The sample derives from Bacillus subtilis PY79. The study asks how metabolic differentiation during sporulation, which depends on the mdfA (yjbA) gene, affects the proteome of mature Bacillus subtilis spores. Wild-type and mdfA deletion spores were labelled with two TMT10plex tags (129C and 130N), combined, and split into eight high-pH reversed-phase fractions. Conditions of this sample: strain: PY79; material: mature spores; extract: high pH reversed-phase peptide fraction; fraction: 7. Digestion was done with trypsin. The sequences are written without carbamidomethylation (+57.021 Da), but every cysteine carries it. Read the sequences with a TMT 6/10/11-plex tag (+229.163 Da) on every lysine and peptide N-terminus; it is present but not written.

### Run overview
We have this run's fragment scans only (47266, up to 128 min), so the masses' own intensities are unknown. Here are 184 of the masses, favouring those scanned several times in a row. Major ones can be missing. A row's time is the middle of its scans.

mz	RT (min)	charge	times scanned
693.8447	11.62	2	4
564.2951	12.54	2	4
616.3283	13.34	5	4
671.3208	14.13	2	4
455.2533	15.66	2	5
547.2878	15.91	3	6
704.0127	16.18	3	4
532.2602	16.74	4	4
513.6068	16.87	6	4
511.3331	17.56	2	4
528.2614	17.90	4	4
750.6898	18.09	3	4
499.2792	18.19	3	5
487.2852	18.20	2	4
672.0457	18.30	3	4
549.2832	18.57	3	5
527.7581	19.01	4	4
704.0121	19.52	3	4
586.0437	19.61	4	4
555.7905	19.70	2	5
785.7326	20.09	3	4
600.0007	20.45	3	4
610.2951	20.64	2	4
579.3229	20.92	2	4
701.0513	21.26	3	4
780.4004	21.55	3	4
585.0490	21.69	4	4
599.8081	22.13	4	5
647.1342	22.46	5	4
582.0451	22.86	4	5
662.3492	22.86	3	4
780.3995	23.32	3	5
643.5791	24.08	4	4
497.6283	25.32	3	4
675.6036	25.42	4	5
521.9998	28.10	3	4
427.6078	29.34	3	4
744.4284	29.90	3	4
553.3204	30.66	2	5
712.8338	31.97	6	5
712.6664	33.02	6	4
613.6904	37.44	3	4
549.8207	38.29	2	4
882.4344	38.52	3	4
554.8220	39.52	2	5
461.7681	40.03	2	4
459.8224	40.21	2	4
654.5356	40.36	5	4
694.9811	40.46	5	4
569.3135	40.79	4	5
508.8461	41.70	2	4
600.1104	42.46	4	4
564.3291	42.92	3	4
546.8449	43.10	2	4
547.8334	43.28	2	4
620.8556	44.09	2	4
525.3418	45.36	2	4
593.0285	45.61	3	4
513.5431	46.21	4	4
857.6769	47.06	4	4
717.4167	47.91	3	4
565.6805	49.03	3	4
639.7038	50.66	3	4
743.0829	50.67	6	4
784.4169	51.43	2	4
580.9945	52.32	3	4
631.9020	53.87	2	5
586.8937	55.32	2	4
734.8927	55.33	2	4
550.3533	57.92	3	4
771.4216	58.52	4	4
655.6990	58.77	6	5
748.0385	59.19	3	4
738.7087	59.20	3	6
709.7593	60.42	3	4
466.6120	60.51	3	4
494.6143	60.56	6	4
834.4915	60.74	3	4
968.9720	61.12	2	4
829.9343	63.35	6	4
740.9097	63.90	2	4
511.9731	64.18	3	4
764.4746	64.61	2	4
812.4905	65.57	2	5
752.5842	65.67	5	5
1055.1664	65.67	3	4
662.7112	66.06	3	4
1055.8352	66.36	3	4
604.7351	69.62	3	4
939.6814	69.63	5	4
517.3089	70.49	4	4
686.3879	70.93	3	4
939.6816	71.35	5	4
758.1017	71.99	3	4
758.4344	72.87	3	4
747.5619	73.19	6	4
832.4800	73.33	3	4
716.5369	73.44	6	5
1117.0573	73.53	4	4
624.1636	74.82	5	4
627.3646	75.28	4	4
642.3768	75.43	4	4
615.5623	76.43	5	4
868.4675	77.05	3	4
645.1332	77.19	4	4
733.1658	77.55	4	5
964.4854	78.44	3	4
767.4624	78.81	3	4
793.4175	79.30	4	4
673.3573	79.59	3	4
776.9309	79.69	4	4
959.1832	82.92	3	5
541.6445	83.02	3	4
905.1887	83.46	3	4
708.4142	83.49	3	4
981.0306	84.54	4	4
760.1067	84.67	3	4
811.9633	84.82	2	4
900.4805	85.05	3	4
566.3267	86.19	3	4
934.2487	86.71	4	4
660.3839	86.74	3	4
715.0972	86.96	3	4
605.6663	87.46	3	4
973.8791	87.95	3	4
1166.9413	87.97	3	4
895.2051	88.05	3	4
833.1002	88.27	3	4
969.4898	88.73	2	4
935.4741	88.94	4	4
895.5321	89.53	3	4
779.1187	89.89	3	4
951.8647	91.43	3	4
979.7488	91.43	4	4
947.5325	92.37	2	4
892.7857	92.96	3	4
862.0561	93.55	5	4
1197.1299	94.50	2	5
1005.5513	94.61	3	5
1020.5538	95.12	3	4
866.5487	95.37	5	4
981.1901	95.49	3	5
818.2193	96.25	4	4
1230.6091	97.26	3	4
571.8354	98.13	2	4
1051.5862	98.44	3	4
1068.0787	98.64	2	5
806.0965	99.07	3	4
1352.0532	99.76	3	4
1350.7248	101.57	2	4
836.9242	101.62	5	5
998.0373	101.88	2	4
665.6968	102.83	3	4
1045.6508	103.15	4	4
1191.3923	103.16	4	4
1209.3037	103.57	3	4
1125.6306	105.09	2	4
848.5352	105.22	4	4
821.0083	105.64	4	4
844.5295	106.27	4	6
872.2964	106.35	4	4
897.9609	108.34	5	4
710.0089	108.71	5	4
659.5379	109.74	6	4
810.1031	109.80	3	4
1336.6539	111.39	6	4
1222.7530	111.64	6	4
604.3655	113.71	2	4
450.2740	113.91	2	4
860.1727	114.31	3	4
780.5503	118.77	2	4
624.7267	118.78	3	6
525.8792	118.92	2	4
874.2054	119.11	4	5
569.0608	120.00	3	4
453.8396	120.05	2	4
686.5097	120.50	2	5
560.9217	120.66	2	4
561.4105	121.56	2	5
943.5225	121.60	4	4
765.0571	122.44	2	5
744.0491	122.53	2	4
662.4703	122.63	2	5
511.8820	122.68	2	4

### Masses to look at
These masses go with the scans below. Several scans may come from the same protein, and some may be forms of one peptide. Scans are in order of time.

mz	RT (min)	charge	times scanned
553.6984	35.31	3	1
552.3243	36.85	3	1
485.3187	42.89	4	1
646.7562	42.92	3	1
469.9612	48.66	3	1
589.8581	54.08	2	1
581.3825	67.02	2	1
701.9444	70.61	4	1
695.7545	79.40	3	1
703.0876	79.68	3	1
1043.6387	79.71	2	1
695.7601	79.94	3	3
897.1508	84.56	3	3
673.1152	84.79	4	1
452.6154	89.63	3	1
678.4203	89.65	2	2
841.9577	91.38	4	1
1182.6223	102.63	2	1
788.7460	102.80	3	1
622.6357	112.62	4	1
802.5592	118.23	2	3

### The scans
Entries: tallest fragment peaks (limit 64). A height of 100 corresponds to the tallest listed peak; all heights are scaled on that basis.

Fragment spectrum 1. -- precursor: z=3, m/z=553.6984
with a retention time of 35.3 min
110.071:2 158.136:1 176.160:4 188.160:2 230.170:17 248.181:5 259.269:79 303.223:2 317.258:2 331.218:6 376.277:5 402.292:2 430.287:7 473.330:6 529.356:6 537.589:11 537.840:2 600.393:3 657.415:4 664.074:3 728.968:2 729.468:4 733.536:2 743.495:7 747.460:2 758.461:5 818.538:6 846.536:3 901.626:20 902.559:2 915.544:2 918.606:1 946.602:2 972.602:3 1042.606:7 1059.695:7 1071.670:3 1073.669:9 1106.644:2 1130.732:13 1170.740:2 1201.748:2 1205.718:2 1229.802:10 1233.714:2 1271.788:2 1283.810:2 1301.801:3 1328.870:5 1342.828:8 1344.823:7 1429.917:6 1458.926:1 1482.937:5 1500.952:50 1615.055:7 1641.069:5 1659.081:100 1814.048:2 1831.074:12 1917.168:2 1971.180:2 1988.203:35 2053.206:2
Leading candidate: TVVAGTPAKK
Probability: 0.99
From: 2,3,4,5-tetrahydropyridine-2,6-dicarboxylate N-acetyltransferase (dapH, O34981)
Labelled peaks: y(1)+ = 376.277 | y(2)+ = 733.536 | y(4)+ = 901.626 | y(6)+ = 1059.695 | y(7)+ = 1130.732 | y(8)+ = 1229.802 | y(9)+ = 1328.870 | b(1)+ = 331.218 | b(2)+ = 430.287 | b(3)+ = 529.356 | b(4)+ = 600.393 | b(5)+ = 657.415 | b(6)+ = 758.461 | b(9)+ = 1283.810 | a(1)+ = 303.223 | a(2)+ = 402.292 | p+ = 1659.081 | tag ion = 230.170

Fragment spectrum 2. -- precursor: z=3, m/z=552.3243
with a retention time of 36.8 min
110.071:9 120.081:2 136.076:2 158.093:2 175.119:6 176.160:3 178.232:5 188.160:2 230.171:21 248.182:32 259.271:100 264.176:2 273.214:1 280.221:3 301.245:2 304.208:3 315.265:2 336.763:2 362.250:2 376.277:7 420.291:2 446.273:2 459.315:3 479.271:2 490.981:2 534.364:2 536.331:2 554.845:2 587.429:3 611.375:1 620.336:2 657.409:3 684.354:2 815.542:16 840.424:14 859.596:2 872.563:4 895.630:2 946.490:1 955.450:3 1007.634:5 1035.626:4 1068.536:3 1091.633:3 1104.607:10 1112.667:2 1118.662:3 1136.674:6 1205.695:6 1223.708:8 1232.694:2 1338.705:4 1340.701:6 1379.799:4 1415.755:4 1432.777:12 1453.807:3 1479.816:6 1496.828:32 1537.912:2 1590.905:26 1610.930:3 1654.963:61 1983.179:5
Leading candidate: KIDGYTSVGTR
Probability: 0.99
From: Putative ABC transporter substrate-binding lipoprotein YhfQ (yhfQ, C0SP94)
Labelled peaks: y(1)+ = 175.119 | y(6)+ = 620.336 | y(8)+ = 840.424 | y(9)+ = 955.450 | y(10)+ = 1068.536 | b(1)+ = 587.429 | b(3)+ = 815.542 | b(4)+ = 872.563 | b(5)+ = 1035.626 | b(6)+ = 1136.674 | b(7)+ = 1223.708 | b(9)+ = 1379.799 | y(1)-NH3+ = 158.093 | b(6)-H2O+ = 1118.662 | b(7)-H2O+ = 1205.695 | a(5)+ = 1007.634 | p+ = 1654.963 | imm. Y = 136.076 | tag ion = 230.171

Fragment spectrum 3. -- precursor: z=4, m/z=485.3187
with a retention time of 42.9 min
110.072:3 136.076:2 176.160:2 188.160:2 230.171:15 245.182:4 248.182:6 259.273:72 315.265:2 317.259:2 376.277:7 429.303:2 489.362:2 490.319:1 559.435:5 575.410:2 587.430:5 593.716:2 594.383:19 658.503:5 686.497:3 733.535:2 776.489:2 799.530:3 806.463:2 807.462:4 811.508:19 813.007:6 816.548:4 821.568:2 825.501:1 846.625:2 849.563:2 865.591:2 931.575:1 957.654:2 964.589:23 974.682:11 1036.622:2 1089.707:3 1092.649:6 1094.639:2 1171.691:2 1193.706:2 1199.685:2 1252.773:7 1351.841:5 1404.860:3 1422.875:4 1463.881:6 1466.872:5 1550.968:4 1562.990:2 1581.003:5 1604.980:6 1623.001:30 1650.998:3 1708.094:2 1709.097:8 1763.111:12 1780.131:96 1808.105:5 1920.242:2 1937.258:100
Leading candidate: KVYDQLKK
Probability: 0.99
From: Putative ABC transporter substrate-binding lipoprotein YhfQ (yhfQ, C0SP94)
Labelled peaks: y(1)+ = 376.277 | y(2)+ = 733.535 | y(2)+++ = 245.182 | y(3)+ = 846.625 | y(4)+ = 974.682 | y(5)+ = 1089.707 | y(6)+ = 1252.773 | y(7)+ = 1351.841 | b(1)+ = 587.430 | b(2)+ = 686.497 | b(3)+ = 849.563 | b(4)+ = 964.589 | b(5)+ = 1092.649 | b(7)+ = 1562.990 | y(4)-NH3+ = 957.654 | a(1)+ = 559.435 | a(2)+ = 658.503 | a(3)+ = 821.568 | imm. Y = 136.076 | tag ion = 230.171

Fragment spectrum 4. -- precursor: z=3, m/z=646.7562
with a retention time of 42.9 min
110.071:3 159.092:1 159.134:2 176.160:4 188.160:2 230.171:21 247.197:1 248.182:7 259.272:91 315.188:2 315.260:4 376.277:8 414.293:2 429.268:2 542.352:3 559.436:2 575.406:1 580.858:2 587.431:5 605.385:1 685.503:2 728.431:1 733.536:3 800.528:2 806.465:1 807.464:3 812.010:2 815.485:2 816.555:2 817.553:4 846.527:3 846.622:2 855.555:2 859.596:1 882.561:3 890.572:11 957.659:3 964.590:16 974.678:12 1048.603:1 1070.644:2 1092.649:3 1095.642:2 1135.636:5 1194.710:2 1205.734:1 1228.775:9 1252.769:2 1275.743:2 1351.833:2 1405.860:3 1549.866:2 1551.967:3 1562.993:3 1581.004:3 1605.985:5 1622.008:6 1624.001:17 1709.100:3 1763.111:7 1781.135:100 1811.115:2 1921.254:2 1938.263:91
Same neutral mass as scan 3, at another charge and at about the same time. The peaks in common include scan 3's b(5)+, b(7)+, y(1)+, y(2)+, y(3)+, y(4)+, y(6)+ and y(7)+.
Leading candidate: KVYDQLKK
Probability: 0.90
From: Putative ABC transporter substrate-binding lipoprotein YhfQ (yhfQ, C0SP94)
Labelled peaks: y(1)+ = 376.277 | y(2)+ = 733.536 | y(3)+ = 846.622 | y(4)+ = 974.678 | y(6)+ = 1252.769 | y(7)+ = 1351.833 | b(1)+ = 587.431 | b(4)+ = 964.590 | b(5)+ = 1092.649 | b(6)+ = 1205.734 | b(7)+ = 1562.993 | y(4)-NH3+ = 957.659 | a(1)+ = 559.436 | p+ = 1938.263 | tag ion = 230.171

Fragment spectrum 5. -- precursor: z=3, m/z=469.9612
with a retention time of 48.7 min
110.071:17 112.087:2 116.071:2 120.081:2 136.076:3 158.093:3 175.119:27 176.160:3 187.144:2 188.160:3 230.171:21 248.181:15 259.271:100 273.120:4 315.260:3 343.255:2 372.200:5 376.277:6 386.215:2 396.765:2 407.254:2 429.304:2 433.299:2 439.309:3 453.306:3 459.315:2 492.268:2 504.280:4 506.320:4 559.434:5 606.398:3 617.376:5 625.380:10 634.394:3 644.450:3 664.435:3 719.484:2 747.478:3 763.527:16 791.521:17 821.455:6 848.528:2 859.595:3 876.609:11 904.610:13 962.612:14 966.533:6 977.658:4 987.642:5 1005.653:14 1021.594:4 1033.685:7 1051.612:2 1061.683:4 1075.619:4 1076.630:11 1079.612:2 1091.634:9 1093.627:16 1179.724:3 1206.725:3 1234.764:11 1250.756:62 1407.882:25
Leading candidate: KGFITIDR
Probability: 0.99
From: Probable transcriptional regulatory protein YrbC (yrbC, P94447)
Labelled peaks: y(1)+ = 175.119 | y(4)+ = 504.280 | y(7)+ = 821.455 | b(2)+ = 644.450 | b(3)+ = 791.521 | b(4)+ = 904.610 | b(5)+ = 1005.653 | y(1)-NH3+ = 158.093 | y(2)-NH3+ = 273.120 | b(5)-H2O+ = 987.642 | a(1)+ = 559.434 | a(3)+ = 763.527 | a(4)+ = 876.609 | a(5)+ = 977.658 | p+ = 1407.882 | imm. R-NH3 = 112.087 | imm. F = 120.081 | tag ion = 230.171

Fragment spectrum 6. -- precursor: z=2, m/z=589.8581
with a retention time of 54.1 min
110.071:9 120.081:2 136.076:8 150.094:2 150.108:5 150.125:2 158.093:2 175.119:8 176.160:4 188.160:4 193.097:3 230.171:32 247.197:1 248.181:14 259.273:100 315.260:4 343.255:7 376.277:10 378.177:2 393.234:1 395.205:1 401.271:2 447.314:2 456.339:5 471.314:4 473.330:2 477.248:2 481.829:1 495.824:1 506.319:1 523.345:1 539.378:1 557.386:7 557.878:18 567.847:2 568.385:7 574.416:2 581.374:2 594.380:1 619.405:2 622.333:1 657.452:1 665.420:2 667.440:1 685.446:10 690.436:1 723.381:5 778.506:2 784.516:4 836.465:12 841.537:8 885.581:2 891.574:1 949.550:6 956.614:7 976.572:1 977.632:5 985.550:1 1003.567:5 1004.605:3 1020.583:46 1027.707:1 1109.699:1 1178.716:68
Leading candidate: LLTQVGYR
Probability: 0.99
From: Putative ABC transporter substrate-binding lipoprotein YhfQ (yhfQ, C0SP94)
Labelled peaks: y(1)+ = 175.119 | y(3)+ = 395.205 | y(5)+ = 622.333 | y(6)+ = 723.381 | y(7)+ = 836.465 | b(1)+ = 343.255 | b(2)+ = 456.339 | b(3)+ = 557.386 | b(4)+ = 685.446 | b(5)+ = 784.516 | b(6)+ = 841.537 | b(7)+ = 1004.605 | y(1)-NH3+ = 158.093 | y(3)-NH3+ = 378.177 | y(4)-NH3+ = 477.248 | b(3)-H2O+ = 539.378 | b(4)-H2O+ = 667.440 | a(1)+ = 315.260 | a(4)+ = 657.452 | p+ = 1178.716 | imm. Y = 136.076 | tag ion = 230.171

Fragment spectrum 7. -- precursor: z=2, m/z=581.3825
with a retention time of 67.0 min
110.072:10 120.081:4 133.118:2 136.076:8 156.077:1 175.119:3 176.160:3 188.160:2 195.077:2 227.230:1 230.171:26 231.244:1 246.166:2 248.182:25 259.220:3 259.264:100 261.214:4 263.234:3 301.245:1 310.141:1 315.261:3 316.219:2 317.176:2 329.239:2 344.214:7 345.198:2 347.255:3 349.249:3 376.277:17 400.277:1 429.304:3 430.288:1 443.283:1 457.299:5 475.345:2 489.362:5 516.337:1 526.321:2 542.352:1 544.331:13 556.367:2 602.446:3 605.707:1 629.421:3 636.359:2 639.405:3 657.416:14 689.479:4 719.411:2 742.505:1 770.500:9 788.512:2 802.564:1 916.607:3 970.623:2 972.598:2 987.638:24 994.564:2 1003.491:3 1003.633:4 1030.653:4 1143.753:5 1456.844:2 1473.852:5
Leading candidate: unknown

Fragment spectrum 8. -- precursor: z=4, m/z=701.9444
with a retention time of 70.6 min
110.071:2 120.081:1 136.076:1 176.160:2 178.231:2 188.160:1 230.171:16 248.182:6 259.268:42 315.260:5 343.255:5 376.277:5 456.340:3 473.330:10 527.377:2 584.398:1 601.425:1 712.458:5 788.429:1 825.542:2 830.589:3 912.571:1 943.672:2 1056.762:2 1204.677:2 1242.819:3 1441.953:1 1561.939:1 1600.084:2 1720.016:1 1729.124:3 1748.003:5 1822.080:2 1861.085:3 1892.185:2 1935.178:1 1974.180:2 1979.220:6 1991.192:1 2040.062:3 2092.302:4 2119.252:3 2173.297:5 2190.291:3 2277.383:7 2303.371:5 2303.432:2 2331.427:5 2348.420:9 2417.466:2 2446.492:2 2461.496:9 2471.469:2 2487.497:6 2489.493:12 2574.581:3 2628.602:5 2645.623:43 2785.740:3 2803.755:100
Leading candidate: IIAGQLSYEKGEIIKPK at M+1
Probability: 0.99
From: Putative ATP-binding protein YdiF (ydiF, O05519)
Labelled peaks: y(1)+ = 376.277 | y(2)+ = 473.330 | y(3)+ = 830.589 | y(4)+ = 943.672 | y(5)+ = 1056.762 | y(7)+ = 1242.819 | y(8)+ = 1600.084 | y(9)+ = 1729.124 | y(10)+ = 1892.185 | y(11)+ = 1979.220 | y(12)+ = 2092.302 | y(14)+ = 2277.383 | y(15)+ = 2348.420 | y(16)+ = 2461.496 | b(1)+ = 343.255 | b(2)+ = 456.340 | b(3)+ = 527.377 | b(4)+ = 584.398 | b(5)+ = 712.458 | b(6)+ = 825.542 | b(7)+ = 912.571 | b(9)+ = 1204.677 | b(10)+ = 1561.939 | b(12)+ = 1748.003 | b(13)+ = 1861.085 | b(14)+ = 1974.180 | b(15)+ = 2331.427 | a(1)+ = 315.260 | a(12)+ = 1720.016 | a(15)+ = 2303.432 | p+ = 2803.755 | imm. Y = 136.076 | tag ion = 230.171

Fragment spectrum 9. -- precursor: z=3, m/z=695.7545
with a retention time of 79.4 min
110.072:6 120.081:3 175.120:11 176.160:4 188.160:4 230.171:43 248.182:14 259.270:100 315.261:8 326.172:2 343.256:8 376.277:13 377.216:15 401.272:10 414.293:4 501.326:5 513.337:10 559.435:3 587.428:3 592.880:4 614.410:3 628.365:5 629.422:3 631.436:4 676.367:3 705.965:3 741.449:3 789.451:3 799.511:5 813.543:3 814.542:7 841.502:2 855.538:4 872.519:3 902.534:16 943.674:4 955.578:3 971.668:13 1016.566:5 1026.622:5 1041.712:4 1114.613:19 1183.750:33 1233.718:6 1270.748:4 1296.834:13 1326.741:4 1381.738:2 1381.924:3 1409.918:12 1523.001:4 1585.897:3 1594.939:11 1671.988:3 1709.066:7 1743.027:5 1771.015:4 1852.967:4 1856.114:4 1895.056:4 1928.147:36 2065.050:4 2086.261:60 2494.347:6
Leading candidate: IASLKPDLIIADTTR
Probability: 0.90
From: Putative ABC transporter substrate-binding lipoprotein YhfQ (yhfQ, C0SP94)
Labelled peaks: y(1)+ = 175.120 | y(3)+ = 377.216 | y(6)+ = 676.367 | y(7)+ = 789.451 | y(8)+ = 902.534 | y(10)+ = 1114.613 | y(13)+ = 1671.988 | y(14)+ = 1743.027 | b(1)+ = 343.256 | b(2)+ = 414.293 | b(3)+ = 501.326 | b(4)+ = 614.410 | b(5)+ = 971.668 | b(7)+ = 1183.750 | b(8)+ = 1296.834 | b(9)+ = 1409.918 | b(10)+ = 1523.001 | b(12)+ = 1709.066 | a(1)+ = 315.261 | a(5)+ = 943.674 | a(9)+ = 1381.924 | int(PDL) = 326.172 | int(ASLK) = 629.422 | tag ion = 230.171

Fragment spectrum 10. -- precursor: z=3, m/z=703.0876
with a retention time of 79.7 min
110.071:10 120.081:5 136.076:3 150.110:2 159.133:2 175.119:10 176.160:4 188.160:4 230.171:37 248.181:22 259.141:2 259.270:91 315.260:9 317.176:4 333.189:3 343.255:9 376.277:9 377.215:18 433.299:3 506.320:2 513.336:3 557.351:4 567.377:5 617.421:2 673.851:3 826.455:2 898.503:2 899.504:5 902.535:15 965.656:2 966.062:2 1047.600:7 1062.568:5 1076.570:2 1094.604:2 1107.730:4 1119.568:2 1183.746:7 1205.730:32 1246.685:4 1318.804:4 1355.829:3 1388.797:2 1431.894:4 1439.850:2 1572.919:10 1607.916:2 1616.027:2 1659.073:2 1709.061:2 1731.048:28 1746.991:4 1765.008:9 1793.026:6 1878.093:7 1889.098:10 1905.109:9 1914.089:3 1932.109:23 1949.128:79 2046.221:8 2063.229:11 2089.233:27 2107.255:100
Relative to scan 9, this peptide measures about 22.00 Da heavier. Recurring here: that scan's b(1)+, y(1)+, y(3)+ and y(8)+. Shifted by that mass: that scan's b(7)+ to 1205.730, b(8)+ to 1318.804, b(9)+ to 1431.894, b(12)+ to 1731.048, y(14)+ to 1765.008.
Leading candidate: IASLKPDLIIADTTR, carrying a sodium ion in place of a proton (+21.982 Da) at an undetermined site
Probability: 0.90
From: Putative ABC transporter substrate-binding lipoprotein YhfQ (yhfQ, C0SP94)
Labelled peaks: y(1)+ = 175.119 | y(3)+ = 377.215 | y(8)+ = 902.535 | y(14)+ = 1765.008 | b(1)+ = 343.255 | b(7)+ = 1205.730 | b(8)+ = 1318.804 | b(9)+ = 1431.894 | b(11)+ = 1616.027 | b(12)+ = 1731.048 | y(2)-NH3+ = 259.141 | y(10)-NH3+ = 1119.568 | y(14)-H2O+ = 1746.991 | a(1)+ = 315.260 | p+ = 2107.255 | tag ion = 230.171

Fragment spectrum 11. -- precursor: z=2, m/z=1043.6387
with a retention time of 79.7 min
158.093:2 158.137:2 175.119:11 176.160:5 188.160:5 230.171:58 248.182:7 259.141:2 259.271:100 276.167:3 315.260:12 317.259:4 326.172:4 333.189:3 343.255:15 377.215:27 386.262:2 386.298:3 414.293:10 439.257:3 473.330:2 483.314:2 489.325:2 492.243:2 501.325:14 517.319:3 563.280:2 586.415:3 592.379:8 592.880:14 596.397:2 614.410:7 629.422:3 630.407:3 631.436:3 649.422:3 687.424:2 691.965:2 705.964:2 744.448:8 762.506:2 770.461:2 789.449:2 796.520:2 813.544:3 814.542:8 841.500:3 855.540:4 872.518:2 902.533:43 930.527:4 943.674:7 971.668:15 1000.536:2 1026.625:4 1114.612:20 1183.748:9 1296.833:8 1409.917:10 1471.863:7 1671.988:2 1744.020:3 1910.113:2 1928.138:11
Leading candidate: IASLKPDLIIADTTR at M+1
Probability: 0.99
From: Putative ABC transporter substrate-binding lipoprotein YhfQ (yhfQ, C0SP94)
Labelled peaks: y(1)+ = 175.119 | y(2)+ = 276.167 | y(3)+ = 377.215 | y(4)+ = 492.243 | y(5)+ = 563.280 | y(7)+ = 789.449 | y(8)+ = 902.533 | y(10)+ = 1114.612 | y(11)+ = 1471.863 | y(13)+ = 1671.988 | b(1)+ = 343.255 | b(2)+ = 414.293 | b(3)+ = 501.325 | b(4)+ = 614.410 | b(5)+ = 971.668 | b(7)+ = 1183.748 | b(7)++ = 592.379 | b(8)+ = 1296.833 | b(9)+ = 1409.917 | y(1)-NH3+ = 158.093 | y(2)-NH3+ = 259.141 | y(9)-NH3+ = 1000.536 | b(3)-H2O+ = 483.314 | b(4)-H2O+ = 596.397 | a(1)+ = 315.260 | a(2)+ = 386.298 | a(3)+ = 473.330 | a(4)+ = 586.415 | a(5)+ = 943.674 | int(PDL) = 326.172 | int(PDLI) = 439.257 | int(ASLK) = 629.422 | tag ion = 230.171 | b(7)++ isotope = 592.880

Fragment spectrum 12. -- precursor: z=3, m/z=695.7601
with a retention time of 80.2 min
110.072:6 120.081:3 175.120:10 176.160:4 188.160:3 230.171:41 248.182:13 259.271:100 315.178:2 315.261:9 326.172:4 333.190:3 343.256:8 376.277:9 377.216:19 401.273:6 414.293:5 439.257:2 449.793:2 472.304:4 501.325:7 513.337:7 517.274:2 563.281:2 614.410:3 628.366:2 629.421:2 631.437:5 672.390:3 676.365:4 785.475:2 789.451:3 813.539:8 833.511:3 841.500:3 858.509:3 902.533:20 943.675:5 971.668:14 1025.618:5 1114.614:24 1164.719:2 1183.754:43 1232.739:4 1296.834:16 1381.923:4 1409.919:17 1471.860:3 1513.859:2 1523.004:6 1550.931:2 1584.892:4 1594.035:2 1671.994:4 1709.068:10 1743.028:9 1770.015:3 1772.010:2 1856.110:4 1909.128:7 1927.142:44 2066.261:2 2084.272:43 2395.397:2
Same precursor as scan 9. The peaks in common include scan 9's y(1)+, y(3)+, y(6)+, y(7)+, y(8)+, y(10)+, y(13)+ and y(14)+.
Leading candidate: IASLKPDLIIADTTR
Probability: 0.99
From: Putative ABC transporter substrate-binding lipoprotein YhfQ (yhfQ, C0SP94)
Labelled peaks: y(1)+ = 175.120 | y(3)+ = 377.216 | y(5)+ = 563.281 | y(6)+ = 676.365 | y(7)+ = 789.451 | y(8)+ = 902.533 | y(10)+ = 1114.614 | y(13)+ = 1671.994 | y(14)+ = 1743.028 | b(1)+ = 343.256 | b(2)+ = 414.293 | b(3)+ = 501.325 | b(4)+ = 614.410 | b(5)+ = 971.668 | b(7)+ = 1183.754 | b(8)+ = 1296.834 | b(9)+ = 1409.919 | b(10)+ = 1523.004 | b(11)+ = 1594.035 | b(12)+ = 1709.068 | a(1)+ = 315.261 | a(5)+ = 943.675 | a(9)+ = 1381.923 | int(PDL) = 326.172 | int(PDLI) = 439.257 | int(ASLK) = 629.421 | tag ion = 230.171

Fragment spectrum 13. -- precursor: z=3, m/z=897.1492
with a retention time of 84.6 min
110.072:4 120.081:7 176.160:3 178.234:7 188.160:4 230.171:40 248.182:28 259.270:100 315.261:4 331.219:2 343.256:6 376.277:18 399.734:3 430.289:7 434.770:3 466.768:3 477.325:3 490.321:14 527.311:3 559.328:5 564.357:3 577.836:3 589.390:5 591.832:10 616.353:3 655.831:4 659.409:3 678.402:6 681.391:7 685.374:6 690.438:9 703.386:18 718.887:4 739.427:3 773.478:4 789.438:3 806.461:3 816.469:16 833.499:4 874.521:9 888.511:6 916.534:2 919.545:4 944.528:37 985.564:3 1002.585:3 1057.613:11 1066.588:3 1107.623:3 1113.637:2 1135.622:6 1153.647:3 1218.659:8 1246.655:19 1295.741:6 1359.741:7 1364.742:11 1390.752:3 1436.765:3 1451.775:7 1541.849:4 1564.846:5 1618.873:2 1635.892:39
Leading candidate: KM(ox)M(ox)DANEIISFIQNSTK
Probability: 0.90
From: 2,3,4,5-tetrahydropyridine-2,6-dicarboxylate N-acetyltransferase (dapH, O34981)
Labelled peaks: y(1)+ = 376.277 | y(2)+ = 477.325 | y(3)+ = 564.357 | y(4)+ = 678.402 | y(5)+ = 806.461 | y(6)+ = 919.545 | y(8)+ = 1153.647 | b(7)++ = 655.831 | y(5)-NH3+ = 789.438 | b(7)-CH4SO+ = 1246.655 | b(8)-CH4SO+ = 1359.741 | imm. F = 120.081 | tag ion = 230.171
Likely co-fragmented peptide: TVEGSLQIFTGM(ox)IQTM(ox)TVNK (3+), giving b(2)+ = 430.289 | y(2)+ = 490.321 | b(3)+ = 559.328 | y(3)+ = 589.390 | b(4)+ = 616.353 | y(4)+ = 690.438 | b(5)+ = 703.386 | b(6)+ = 816.469 | b(7)+ = 944.528 | b(8)+ = 1057.613 | y(7)+ = 1066.588

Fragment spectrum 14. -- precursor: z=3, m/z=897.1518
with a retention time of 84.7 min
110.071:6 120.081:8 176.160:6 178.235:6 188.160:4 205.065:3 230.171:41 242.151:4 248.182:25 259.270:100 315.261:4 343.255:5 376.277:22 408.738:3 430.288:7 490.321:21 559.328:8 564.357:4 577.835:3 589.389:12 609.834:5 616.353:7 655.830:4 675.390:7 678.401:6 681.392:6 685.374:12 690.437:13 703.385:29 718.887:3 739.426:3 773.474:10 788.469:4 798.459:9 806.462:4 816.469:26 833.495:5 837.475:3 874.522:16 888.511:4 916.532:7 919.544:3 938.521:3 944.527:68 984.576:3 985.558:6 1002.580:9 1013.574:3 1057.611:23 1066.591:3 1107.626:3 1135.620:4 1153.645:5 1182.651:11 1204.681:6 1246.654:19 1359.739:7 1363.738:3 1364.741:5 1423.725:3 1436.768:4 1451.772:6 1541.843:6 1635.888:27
Same precursor as scan 13 and at about the same time. Recurring here: scan 13's b(7)++, y(1)+, y(3)+, y(4)+, y(5)+, y(6)+ and y(8)+.
Leading candidate: KM(ox)M(ox)DANEIISFIQNSTK
Probability: 0.90
From: 2,3,4,5-tetrahydropyridine-2,6-dicarboxylate N-acetyltransferase (dapH, O34981)
Labelled peaks: y(1)+ = 376.277 | y(3)+ = 564.357 | y(4)+ = 678.401 | y(5)+ = 806.462 | y(6)+ = 919.544 | y(8)+ = 1153.645 | b(7)++ = 655.830 | b(8)+ = 1423.725 | b(7)-CH4SO+ = 1246.654 | b(8)-CH4SO+ = 1359.739 | imm. F = 120.081 | tag ion = 230.171
Likely co-fragmented peptide: TVEGSLQIFTGM(ox)IQTM(ox)TVNK (3+), giving b(2)+ = 430.288 | y(2)+ = 490.321 | b(3)+ = 559.328 | y(3)+ = 589.389 | b(4)+ = 616.353 | y(4)+ = 690.437 | b(5)+ = 703.385 | b(6)+ = 816.469 | y(5)+ = 837.475 | y(6)+ = 938.521 | b(7)+ = 944.527 | b(8)+ = 1057.611 | b(9)+ = 1204.681

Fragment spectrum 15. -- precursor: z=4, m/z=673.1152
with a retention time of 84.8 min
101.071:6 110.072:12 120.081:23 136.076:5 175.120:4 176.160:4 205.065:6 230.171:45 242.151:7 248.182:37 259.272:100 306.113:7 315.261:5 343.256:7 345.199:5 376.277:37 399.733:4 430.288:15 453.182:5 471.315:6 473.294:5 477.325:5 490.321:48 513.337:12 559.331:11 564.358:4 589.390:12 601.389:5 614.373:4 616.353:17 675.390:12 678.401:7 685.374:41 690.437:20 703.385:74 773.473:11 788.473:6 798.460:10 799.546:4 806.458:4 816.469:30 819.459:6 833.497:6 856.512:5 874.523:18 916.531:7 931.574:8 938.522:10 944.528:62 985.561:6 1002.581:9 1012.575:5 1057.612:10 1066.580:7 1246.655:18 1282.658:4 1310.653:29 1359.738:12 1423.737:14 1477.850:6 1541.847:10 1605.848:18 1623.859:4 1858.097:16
The same neutral mass as scan 14, at another charge and at about the same time. The peaks in common include scan 14's b(8)+, y(1)+, y(3)+, y(4)+ and y(5)+.
Leading candidate: KM(ox)M(ox)DANEIISFIQNSTK
Probability: 0.85
From: 2,3,4,5-tetrahydropyridine-2,6-dicarboxylate N-acetyltransferase (dapH, O34981)
Labelled peaks: y(1)+ = 376.277 | y(2)+ = 477.325 | y(3)+ = 564.358 | y(4)+ = 678.401 | y(5)+ = 806.458 | b(7)+ = 1310.653 | b(8)+ = 1423.737 | b(10)+ = 1623.859 | b(7)-CH4SO+ = 1246.655 | b(8)-CH4SO+ = 1359.738 | b(10)-H2O+ = 1605.848 | a(7)+ = 1282.658 | imm. Q = 101.071 | imm. F = 120.081 | tag ion = 230.171

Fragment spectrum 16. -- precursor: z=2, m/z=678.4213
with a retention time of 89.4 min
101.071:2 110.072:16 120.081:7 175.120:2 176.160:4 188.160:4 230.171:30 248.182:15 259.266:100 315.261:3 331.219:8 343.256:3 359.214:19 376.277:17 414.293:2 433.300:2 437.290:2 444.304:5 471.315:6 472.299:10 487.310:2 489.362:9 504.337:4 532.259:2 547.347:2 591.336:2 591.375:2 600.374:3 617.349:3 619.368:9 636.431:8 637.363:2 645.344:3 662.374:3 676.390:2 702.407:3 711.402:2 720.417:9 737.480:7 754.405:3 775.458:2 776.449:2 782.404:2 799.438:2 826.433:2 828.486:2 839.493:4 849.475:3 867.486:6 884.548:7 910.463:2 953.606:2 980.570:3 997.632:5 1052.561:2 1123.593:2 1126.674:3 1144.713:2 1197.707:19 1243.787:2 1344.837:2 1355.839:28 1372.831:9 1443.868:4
Leading candidate: EIFTFLK
Probability: 0.99
From: Uncharacterized HTH-type transcriptional regulator YvdT (yvdT, O07001)
Labelled peaks: y(1)+ = 376.277 | y(2)+ = 489.362 | y(3)+ = 636.431 | y(4)+ = 737.480 | y(5)+ = 884.548 | y(6)+ = 997.632 | b(1)+ = 359.214 | b(2)+ = 472.299 | b(3)+ = 619.368 | b(4)+ = 720.417 | b(5)+ = 867.486 | b(6)+ = 980.570 | b(4)-H2O+ = 702.407 | b(5)-H2O+ = 849.475 | a(1)+ = 331.219 | a(2)+ = 444.304 | a(3)+ = 591.375 | a(5)+ = 839.493 | p+ = 1355.839 | imm. F = 120.081 | tag ion = 230.171

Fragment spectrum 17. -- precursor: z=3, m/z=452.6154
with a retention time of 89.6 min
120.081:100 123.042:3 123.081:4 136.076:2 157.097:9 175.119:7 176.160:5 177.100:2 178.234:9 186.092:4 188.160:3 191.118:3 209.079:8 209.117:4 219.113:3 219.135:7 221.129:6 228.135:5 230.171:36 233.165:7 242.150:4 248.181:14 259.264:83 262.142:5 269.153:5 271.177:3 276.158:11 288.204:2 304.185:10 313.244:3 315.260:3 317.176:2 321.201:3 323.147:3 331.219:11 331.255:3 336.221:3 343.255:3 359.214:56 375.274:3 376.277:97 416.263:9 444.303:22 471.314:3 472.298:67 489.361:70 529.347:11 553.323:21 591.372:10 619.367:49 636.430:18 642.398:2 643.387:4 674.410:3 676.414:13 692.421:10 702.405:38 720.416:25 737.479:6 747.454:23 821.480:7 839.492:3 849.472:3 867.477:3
The same neutral mass as scan 16, in a different charge state and at about the same time. Recurring here: scan 16's b(2)+, b(3)+, b(4)+, b(5)+, y(1)+, y(2)+, y(3)+ and y(4)+.
Leading candidate: EIFTFLK
Probability: 0.99
From: Uncharacterized HTH-type transcriptional regulator YvdT (yvdT, O07001)
Labelled peaks: y(1)+ = 376.277 | y(2)+ = 489.361 | y(3)+ = 636.430 | y(4)+ = 737.479 | b(1)+ = 359.214 | b(2)+ = 472.298 | b(3)+ = 619.367 | b(4)+ = 720.416 | b(5)+ = 867.477 | b(4)-H2O+ = 702.405 | b(5)-H2O+ = 849.472 | a(1)+ = 331.219 | a(2)+ = 444.303 | a(3)+ = 591.372 | a(4)+ = 692.421 | a(5)+ = 839.492 | imm. F = 120.081 | tag ion = 230.171

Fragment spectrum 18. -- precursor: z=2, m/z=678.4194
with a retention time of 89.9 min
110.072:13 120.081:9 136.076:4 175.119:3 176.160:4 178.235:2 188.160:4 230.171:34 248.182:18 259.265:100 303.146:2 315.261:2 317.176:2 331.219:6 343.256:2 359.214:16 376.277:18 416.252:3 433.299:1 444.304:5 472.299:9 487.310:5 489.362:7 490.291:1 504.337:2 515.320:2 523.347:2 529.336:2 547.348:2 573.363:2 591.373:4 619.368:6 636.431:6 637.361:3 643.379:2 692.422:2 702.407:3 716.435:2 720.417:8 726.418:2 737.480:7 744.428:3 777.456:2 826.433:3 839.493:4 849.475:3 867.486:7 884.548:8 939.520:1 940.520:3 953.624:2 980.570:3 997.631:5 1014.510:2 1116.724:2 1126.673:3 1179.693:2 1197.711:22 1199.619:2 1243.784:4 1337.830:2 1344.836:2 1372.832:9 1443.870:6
Same neutral mass as scan 17, in a different charge state and at about the same time. The peaks in common include scan 17's b(2)+, b(3)+, b(4)+, b(5)+, y(1)+, y(2)+, y(3)+ and y(4)+.
Leading candidate: EIFTFLK
Probability: 0.99
From: Uncharacterized HTH-type transcriptional regulator YvdT (yvdT, O07001)
Labelled peaks: y(1)+ = 376.277 | y(2)+ = 489.362 | y(3)+ = 636.431 | y(4)+ = 737.480 | y(5)+ = 884.548 | y(6)+ = 997.631 | b(1)+ = 359.214 | b(2)+ = 472.299 | b(3)+ = 619.368 | b(4)+ = 720.417 | b(5)+ = 867.486 | b(6)+ = 980.570 | b(4)-H2O+ = 702.407 | b(5)-H2O+ = 849.475 | a(1)+ = 331.219 | a(2)+ = 444.304 | a(3)+ = 591.373 | a(4)+ = 692.422 | a(5)+ = 839.493 | imm. F = 120.081 | tag ion = 230.171

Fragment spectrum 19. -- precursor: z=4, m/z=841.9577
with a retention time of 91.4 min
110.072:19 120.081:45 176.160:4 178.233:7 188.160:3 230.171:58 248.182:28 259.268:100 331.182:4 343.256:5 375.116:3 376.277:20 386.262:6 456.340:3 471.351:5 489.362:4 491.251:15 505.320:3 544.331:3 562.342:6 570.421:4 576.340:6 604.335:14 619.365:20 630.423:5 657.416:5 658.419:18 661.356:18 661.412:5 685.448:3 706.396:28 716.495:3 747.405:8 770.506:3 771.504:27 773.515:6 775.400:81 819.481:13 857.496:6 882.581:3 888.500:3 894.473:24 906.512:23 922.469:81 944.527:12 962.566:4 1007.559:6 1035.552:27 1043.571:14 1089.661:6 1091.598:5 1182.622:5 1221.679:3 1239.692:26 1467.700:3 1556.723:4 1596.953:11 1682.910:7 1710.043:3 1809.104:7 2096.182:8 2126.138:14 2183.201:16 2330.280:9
Leading candidate: TCLGNFLFSGDDVLKPVHSLSGGEK
Probability: 0.99
From: Putative ATP-binding protein YdiF (ydiF, O05519)
Labelled peaks: y(1)+ = 376.277 | y(2)+ = 505.320 | y(3)+ = 562.342 | y(4)+ = 619.365 | y(5)+ = 706.396 | y(6)+ = 819.481 | y(7)+ = 906.512 | y(8)+ = 1043.571 | y(10)+ = 1239.692 | y(11)+ = 1596.953 | y(12)+ = 1710.043 | y(13)+ = 1809.104 | y(14)++ = 962.566 | y(16)+ = 2096.182 | y(17)+ = 2183.201 | y(18)+ = 2330.280 | b(2)+ = 491.251 | b(3)+ = 604.335 | b(4)+ = 661.356 | b(5)+ = 775.400 | b(6)+ = 922.469 | b(7)+ = 1035.552 | b(8)+ = 1182.622 | b(12)+ = 1556.723 | b(15)+ = 2126.138 | y(3)-H2O+ = 544.331 | y(7)-H2O+ = 888.500 | y(10)-H2O+ = 1221.679 | a(3)+ = 576.340 | a(5)+ = 747.405 | a(6)+ = 894.473 | a(7)+ = 1007.559 | p++ = 1682.910 | int(SGDD) = 375.116 | int(LK) = 471.351 | int(VLK) = 570.421 | int(DVLK) = 685.448 | imm. H = 110.072 | imm. F = 120.081 | tag ion = 230.171

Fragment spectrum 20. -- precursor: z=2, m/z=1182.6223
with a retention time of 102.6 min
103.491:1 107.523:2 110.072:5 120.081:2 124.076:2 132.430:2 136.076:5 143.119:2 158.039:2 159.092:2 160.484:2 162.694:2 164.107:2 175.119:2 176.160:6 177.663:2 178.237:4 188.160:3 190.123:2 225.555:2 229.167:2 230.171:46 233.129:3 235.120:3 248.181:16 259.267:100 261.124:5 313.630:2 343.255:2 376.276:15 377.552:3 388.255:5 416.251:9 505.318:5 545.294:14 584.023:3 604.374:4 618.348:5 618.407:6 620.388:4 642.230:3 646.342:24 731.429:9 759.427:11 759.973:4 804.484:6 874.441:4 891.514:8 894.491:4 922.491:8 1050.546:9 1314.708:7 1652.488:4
Leading candidate: WETIYQPYYSWLEK
Probability: 0.99
From: Uncharacterized HTH-type transcriptional regulator YvdT (yvdT, O07001)
Labelled peaks: y(1)+ = 376.276 | y(2)+ = 505.318 | y(3)+ = 618.407 | y(4)+ = 804.484 | y(5)+ = 891.514 | y(8)+ = 1314.708 | b(1)+ = 416.251 | b(2)+ = 545.294 | b(3)+ = 646.342 | b(4)+ = 759.427 | b(5)+ = 922.491 | b(6)+ = 1050.546 | a(1)+ = 388.255 | a(3)+ = 618.348 | a(4)+ = 731.429 | a(5)+ = 894.491 | imm. Y = 136.076 | imm. W = 159.092 | tag ion = 230.171

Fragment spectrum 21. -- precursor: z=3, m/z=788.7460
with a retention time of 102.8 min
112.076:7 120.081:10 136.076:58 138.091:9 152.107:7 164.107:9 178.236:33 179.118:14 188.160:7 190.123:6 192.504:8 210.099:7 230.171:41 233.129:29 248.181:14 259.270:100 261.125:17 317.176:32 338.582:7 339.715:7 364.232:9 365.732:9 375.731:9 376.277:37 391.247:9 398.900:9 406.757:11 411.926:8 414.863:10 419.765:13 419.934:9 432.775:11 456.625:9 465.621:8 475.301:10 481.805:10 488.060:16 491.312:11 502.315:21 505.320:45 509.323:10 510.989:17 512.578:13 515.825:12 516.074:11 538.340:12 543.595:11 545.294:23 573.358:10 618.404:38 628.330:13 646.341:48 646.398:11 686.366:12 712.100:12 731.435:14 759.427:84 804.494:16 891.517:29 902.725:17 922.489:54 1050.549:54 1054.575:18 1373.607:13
The same neutral mass as scan 20, at another charge and at about the same time. Shared peaks include that scan's b(3)+, b(4)+, b(5)+, b(6)+, y(1)+, y(2)+, y(3)+ and y(5)+.
Leading candidate: WETIYQPYYSWLEK
Probability: 0.99
From: Uncharacterized HTH-type transcriptional regulator YvdT (yvdT, O07001)
Labelled peaks: y(1)+ = 376.277 | y(2)+ = 505.320 | y(3)+ = 618.404 | y(5)+ = 891.517 | y(6)+ = 1054.575 | b(2)+ = 545.294 | b(3)+ = 646.341 | b(4)+ = 759.427 | b(5)+ = 922.489 | b(6)+ = 1050.549 | b(3)-H2O+ = 628.330 | a(4)+ = 731.435 | int(PY-CO) = 233.129 | int(PY) = 261.125 | imm. Y = 136.076 | tag ion = 230.171

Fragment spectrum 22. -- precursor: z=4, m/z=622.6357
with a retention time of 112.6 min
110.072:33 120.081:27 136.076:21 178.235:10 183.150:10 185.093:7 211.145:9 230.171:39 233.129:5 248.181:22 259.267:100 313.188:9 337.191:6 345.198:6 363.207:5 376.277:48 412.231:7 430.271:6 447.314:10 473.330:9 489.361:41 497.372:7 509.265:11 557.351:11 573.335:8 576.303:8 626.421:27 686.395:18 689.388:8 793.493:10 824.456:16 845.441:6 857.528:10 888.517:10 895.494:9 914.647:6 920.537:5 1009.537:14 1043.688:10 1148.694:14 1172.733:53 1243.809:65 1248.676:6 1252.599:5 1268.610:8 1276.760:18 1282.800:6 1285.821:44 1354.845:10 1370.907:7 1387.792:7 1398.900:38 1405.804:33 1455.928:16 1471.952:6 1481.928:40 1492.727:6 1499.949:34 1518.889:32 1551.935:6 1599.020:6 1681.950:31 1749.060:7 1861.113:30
Leading candidate: LTIKEELLTVFDHLK at M+1
Probability: 0.99
From: Putative ATP-binding protein YdiF (ydiF, O05519)
Labelled peaks: y(1)+ = 376.277 | y(2)+ = 489.361 | y(3)+ = 626.421 | y(5)+ = 888.517 | b(4)+ = 914.647 | b(5)+ = 1043.688 | b(6)+ = 1172.733 | b(7)+ = 1285.821 | b(8)+ = 1398.900 | b(9)+ = 1499.949 | b(10)+ = 1599.020 | b(12)+ = 1861.113 | b(9)-H2O+ = 1481.928 | a(8)+ = 1370.907 | a(9)+ = 1471.952 | imm. H = 110.072 | imm. F = 120.081 | tag ion = 230.171

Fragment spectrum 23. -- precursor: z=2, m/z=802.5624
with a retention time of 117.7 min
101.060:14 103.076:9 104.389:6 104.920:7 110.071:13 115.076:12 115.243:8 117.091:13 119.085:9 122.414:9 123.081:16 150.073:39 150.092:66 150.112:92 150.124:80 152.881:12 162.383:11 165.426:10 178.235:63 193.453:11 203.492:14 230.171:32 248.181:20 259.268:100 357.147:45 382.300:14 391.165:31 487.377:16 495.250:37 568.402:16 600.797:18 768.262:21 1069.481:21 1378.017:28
Leading candidate: no confident match

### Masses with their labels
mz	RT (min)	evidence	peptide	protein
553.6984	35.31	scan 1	TVVAGTPAKK	dapH
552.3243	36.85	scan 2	KIDGYTSVGTR	yhfQ
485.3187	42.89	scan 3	KVYDQLKK	yhfQ
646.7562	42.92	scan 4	KVYDQLKK	yhfQ
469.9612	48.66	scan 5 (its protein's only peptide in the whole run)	KGFITIDR	yrbC (rests on one peptide)
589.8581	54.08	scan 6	LLTQVGYR	yhfQ
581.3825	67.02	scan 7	unlabelled	-
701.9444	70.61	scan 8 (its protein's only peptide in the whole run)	IIAGQLSYEKGEIIKPK at M+1	ydiF (rests on one peptide)
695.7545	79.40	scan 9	IASLKPDLIIADTTR	yhfQ
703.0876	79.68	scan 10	IASLKPDLIIADTTR, carrying a sodium ion in place of a proton (+21.982 Da) at an undetermined site	yhfQ
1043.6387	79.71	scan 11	IASLKPDLIIADTTR at M+1	yhfQ
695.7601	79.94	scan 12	IASLKPDLIIADTTR	yhfQ
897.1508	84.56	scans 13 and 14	KM(ox)M(ox)DANEIISFIQNSTK	dapH
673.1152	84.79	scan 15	KM(ox)M(ox)DANEIISFIQNSTK	dapH
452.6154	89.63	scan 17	EIFTFLK	yvdT
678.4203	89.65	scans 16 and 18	EIFTFLK	yvdT
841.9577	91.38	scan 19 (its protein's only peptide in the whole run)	TCLGNFLFSGDDVLKPVHSLSGGEK	ydiF (rests on one peptide)
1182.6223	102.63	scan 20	WETIYQPYYSWLEK	yvdT
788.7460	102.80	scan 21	WETIYQPYYSWLEK	yvdT
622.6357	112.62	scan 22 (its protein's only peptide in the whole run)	LTIKEELLTVFDHLK at M+1	ydiF (rests on one peptide)
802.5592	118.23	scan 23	unlabelled	-

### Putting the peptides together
- Scans 1, 13, 14 and 15: 2 peptides of 2,3,4,5-tetrahydropyridine-2,6-dicarboxylate N-acetyltransferase (dapH, O34981). These scans cover residues 2-18 and 206-215 of its 236 residues.
- Scans 2, 3, 4, 6, 9, 10, 11 and 12: 4 peptides of Putative ABC transporter substrate-binding lipoprotein YhfQ (yhfQ, C0SP94). These scans cover residues 90-100, 108-122, 125-132 and 213-220 of its 323 residues.
- Scans 8, 19 and 22: 3 peptides of Putative ATP-binding protein YdiF (ydiF, O05519). These scans cover residues 48-64, 81-95 and 426-450 of its 642 residues.
- Scans 16, 17, 18, 20 and 21: 2 peptides of Uncharacterized HTH-type transcriptional regulator YvdT (yvdT, O07001). These scans cover residues 118-131 and 182-188 of its 194 residues.